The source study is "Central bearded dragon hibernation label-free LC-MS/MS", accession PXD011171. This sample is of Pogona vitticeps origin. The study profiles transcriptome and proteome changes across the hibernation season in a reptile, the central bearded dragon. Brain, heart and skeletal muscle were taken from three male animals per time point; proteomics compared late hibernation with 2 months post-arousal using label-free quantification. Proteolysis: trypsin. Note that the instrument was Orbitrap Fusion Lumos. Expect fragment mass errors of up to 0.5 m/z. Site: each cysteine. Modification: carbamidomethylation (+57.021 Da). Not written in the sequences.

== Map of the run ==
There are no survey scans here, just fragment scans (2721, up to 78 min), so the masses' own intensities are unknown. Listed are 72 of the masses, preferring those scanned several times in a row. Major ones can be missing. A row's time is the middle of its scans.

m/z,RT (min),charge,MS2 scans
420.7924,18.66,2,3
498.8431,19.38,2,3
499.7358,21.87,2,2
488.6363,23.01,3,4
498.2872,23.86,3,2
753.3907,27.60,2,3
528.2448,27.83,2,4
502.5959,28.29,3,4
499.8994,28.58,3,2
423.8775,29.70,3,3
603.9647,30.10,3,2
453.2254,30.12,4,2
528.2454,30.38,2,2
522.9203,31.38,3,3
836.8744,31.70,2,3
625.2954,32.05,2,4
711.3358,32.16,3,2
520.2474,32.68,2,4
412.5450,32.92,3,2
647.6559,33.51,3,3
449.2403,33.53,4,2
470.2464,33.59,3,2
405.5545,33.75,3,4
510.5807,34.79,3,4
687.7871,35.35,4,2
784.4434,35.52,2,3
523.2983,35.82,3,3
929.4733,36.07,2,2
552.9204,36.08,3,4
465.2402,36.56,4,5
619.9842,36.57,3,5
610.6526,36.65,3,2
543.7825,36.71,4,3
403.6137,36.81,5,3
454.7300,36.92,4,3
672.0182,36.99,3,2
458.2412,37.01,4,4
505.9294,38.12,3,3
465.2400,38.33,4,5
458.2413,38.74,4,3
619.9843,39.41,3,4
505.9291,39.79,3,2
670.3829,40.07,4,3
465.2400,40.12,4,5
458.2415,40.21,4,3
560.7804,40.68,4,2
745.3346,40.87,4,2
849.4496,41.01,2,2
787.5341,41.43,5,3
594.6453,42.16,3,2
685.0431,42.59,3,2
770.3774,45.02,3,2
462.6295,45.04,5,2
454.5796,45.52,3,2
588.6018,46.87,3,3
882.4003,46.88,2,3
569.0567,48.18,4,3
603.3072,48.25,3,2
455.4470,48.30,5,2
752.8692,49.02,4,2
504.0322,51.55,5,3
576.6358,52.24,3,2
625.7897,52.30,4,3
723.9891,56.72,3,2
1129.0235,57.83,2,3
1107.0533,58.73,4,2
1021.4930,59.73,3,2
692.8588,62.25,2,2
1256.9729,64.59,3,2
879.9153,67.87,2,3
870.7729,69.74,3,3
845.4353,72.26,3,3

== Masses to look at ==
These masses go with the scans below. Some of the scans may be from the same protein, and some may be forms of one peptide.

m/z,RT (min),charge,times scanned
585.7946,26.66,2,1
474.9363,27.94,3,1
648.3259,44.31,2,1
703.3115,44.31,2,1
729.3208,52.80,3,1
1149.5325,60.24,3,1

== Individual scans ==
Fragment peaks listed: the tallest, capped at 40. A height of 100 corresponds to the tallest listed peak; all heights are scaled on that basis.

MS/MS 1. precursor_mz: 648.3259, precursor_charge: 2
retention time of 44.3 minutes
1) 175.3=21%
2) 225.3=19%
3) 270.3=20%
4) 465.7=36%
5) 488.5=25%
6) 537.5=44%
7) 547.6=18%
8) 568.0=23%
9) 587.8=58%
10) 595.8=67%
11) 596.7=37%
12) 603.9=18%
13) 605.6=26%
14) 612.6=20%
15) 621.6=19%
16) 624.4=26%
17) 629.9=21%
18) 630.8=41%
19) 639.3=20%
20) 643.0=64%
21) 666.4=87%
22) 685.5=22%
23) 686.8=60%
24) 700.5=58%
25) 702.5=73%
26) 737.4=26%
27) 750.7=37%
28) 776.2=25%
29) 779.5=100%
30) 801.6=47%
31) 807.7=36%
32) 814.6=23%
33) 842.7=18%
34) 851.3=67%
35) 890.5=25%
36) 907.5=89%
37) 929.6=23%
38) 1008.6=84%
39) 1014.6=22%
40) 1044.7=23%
Explained peaks: y1 or b2 (175.3); b3-H2O (270.3); y5 (537.5); precursor-H2O++ (639.3); y6 (666.4); y7 (779.5); y8-NH3 (890.5); y8 (907.5); y9 (1008.6)
Candidate: SSLTQLESSTSR [99%]

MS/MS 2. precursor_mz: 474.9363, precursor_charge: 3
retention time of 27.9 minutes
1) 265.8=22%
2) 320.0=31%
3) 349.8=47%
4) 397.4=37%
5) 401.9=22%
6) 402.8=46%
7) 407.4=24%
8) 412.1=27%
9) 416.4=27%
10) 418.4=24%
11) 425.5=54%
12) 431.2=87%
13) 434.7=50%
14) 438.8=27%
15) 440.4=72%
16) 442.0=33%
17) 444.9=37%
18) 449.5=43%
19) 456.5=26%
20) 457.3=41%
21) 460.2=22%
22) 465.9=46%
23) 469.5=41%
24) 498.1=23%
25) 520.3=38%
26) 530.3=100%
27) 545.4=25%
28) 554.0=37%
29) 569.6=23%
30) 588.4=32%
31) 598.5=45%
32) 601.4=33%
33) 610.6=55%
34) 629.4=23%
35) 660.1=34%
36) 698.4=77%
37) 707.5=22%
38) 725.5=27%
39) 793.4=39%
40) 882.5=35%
Explained peaks: y5++ (265.8); y7++ (349.8); b12+++ or b8-H2O++ (402.8); b4 or b8++ (412.1); y9++ (442.0); y5 (530.3); y12++ (598.5); y6 (601.4); y7 (698.4); b7-H2O (707.5); b7 (725.5); y9 (882.5)
Candidate: VKSPEPSPAPSKAK [99%]

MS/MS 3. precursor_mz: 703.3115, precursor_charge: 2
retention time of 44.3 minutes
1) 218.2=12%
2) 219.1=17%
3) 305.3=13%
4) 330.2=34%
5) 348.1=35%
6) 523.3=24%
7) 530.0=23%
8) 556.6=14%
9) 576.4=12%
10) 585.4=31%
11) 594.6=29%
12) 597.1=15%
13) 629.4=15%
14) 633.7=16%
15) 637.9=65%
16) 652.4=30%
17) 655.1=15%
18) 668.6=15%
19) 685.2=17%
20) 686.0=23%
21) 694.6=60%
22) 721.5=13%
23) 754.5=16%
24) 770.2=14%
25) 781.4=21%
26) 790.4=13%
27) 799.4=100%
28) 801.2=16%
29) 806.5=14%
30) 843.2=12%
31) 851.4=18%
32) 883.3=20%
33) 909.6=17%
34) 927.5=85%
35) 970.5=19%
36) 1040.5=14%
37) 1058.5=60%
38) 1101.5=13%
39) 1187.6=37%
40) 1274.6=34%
Explained peaks: y2 (218.2); b2 (219.1); y3 (305.3); b3-H2O (330.2); b3 (348.1); y5 (523.3); y9++ (530.0); y10-H2O++ (585.4); y11++ (637.9); y6 (652.4); precursor-H2O++ (694.6); b6 (754.5); y7-H2O (781.4); y7 (799.4); b7 (883.3); y8 (927.5); b8 (970.5); y9-H2O (1040.5); y9 (1058.5); b9 (1101.5); y10 (1187.6); y11 (1274.6)
Candidate: MSEMKFESMSAK [99%]

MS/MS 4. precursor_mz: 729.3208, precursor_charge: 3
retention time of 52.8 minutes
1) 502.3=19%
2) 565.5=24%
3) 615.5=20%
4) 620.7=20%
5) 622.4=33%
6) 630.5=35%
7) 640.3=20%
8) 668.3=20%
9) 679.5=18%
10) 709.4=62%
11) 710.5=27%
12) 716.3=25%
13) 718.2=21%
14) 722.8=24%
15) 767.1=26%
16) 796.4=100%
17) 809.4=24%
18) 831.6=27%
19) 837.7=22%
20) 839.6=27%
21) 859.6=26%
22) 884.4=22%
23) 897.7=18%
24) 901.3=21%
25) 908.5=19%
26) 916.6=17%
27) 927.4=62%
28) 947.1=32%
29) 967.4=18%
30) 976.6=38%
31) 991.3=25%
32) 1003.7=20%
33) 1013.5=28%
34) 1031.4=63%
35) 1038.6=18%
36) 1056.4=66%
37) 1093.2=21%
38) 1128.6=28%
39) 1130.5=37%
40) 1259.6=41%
Explained peaks: y6 (622.4); b11++ (630.5); a6 (640.3); b6 (668.3); y7 (709.4); y7 M+1 (710.5); y8 (796.4); b8 (884.4); y9 (927.4); y18-H2O++ (967.4); y18++ (976.6); b9-H2O (1013.5); b9 (1031.4); y10 (1056.4); b10 (1130.5); b11 (1259.6)
Candidate: SM[Oxidation]SSMKESFVEMSSTSVMGK [80%]; SMSSM[Oxidation]KESFVEMSSTSVMGK [10%]
The fragments leave the site open.

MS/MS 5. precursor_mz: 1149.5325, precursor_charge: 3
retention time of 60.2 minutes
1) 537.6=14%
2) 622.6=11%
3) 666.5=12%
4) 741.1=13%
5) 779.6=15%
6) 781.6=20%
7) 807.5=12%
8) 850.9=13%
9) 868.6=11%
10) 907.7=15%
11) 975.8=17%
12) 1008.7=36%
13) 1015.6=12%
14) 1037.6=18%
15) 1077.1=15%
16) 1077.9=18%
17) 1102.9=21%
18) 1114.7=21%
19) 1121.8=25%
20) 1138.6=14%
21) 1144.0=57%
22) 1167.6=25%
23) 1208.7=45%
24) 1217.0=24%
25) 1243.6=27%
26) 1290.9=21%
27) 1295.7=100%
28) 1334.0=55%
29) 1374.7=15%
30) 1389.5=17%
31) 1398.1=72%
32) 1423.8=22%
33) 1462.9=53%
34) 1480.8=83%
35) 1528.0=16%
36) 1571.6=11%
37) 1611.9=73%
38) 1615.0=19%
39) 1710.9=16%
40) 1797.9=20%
Compared with scan 1, this peptide measures about 2150.94 Da heavier. Recurring here: scan 1's y5, y6, y7, y8 and y9.
Explained peaks: y5 (537.6); b11++ (622.6); y6 (666.5); y14++ (741.1); y7 (779.6); b7 (781.6); b8 (868.6); y8 (907.7); y9 (1008.7); b9 (1015.6); y21++ (1102.9); b10 (1114.7); y10 (1121.8); y11 (1208.7); y23++ (1217.0); b11 (1243.6); y12 (1295.7); y25++ (1334.0); b12 (1374.7); y26++ (1398.1); y13 (1423.8); y14 (1480.8); y28++ (1528.0); y29++ (1571.6); y15 (1611.9); y30++ (1615.0); y16 (1710.9); y17 (1797.9)
Candidate: SMSSMKESFVEMSSTSVMGKSSLTQLESSTSR [99%]

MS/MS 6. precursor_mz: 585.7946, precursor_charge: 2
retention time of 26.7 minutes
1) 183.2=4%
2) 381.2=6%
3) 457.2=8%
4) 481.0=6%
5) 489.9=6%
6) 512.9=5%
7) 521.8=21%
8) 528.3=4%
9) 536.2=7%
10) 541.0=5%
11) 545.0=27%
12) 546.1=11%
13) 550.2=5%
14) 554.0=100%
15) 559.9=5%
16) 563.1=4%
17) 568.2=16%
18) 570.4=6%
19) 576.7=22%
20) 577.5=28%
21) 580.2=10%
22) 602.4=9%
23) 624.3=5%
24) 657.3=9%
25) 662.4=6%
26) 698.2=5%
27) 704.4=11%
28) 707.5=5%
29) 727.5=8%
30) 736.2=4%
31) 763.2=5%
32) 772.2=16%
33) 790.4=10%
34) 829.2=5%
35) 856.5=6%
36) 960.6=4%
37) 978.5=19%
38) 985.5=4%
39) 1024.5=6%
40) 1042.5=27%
Explained peaks: y3 (381.2); y9++ (521.8); precursor-H2O++ (576.7); b6 (662.4); y6 (727.5); b7 (790.4); y7 (856.5); y8 (985.5); y9 (1042.5)
Candidate: KGEEFAKSM[Oxidation]K [99%]

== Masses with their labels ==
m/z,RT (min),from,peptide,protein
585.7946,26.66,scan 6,KGEEFAKSM[Oxidation]K,MDH2
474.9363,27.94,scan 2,VKSPEPSPAPSKAK,TTN
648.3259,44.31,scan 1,SSLTQLESSTSR,TTN
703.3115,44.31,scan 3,MSEMKFESMSAK,TTN
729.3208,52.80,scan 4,SM[Oxidation]SSMKESFVEMSSTSVMGK (site uncertain),TTN
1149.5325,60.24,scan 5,SMSSMKESFVEMSSTSVMGKSSLTQLESSTSR,TTN

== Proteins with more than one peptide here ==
- Scans 1, 2, 3, 4 and 5: 5 peptides of Titin (TTN, A0ABM5EUM0). These scans cover residues 34758-34771 and 35171-35214 of its 35318 residues.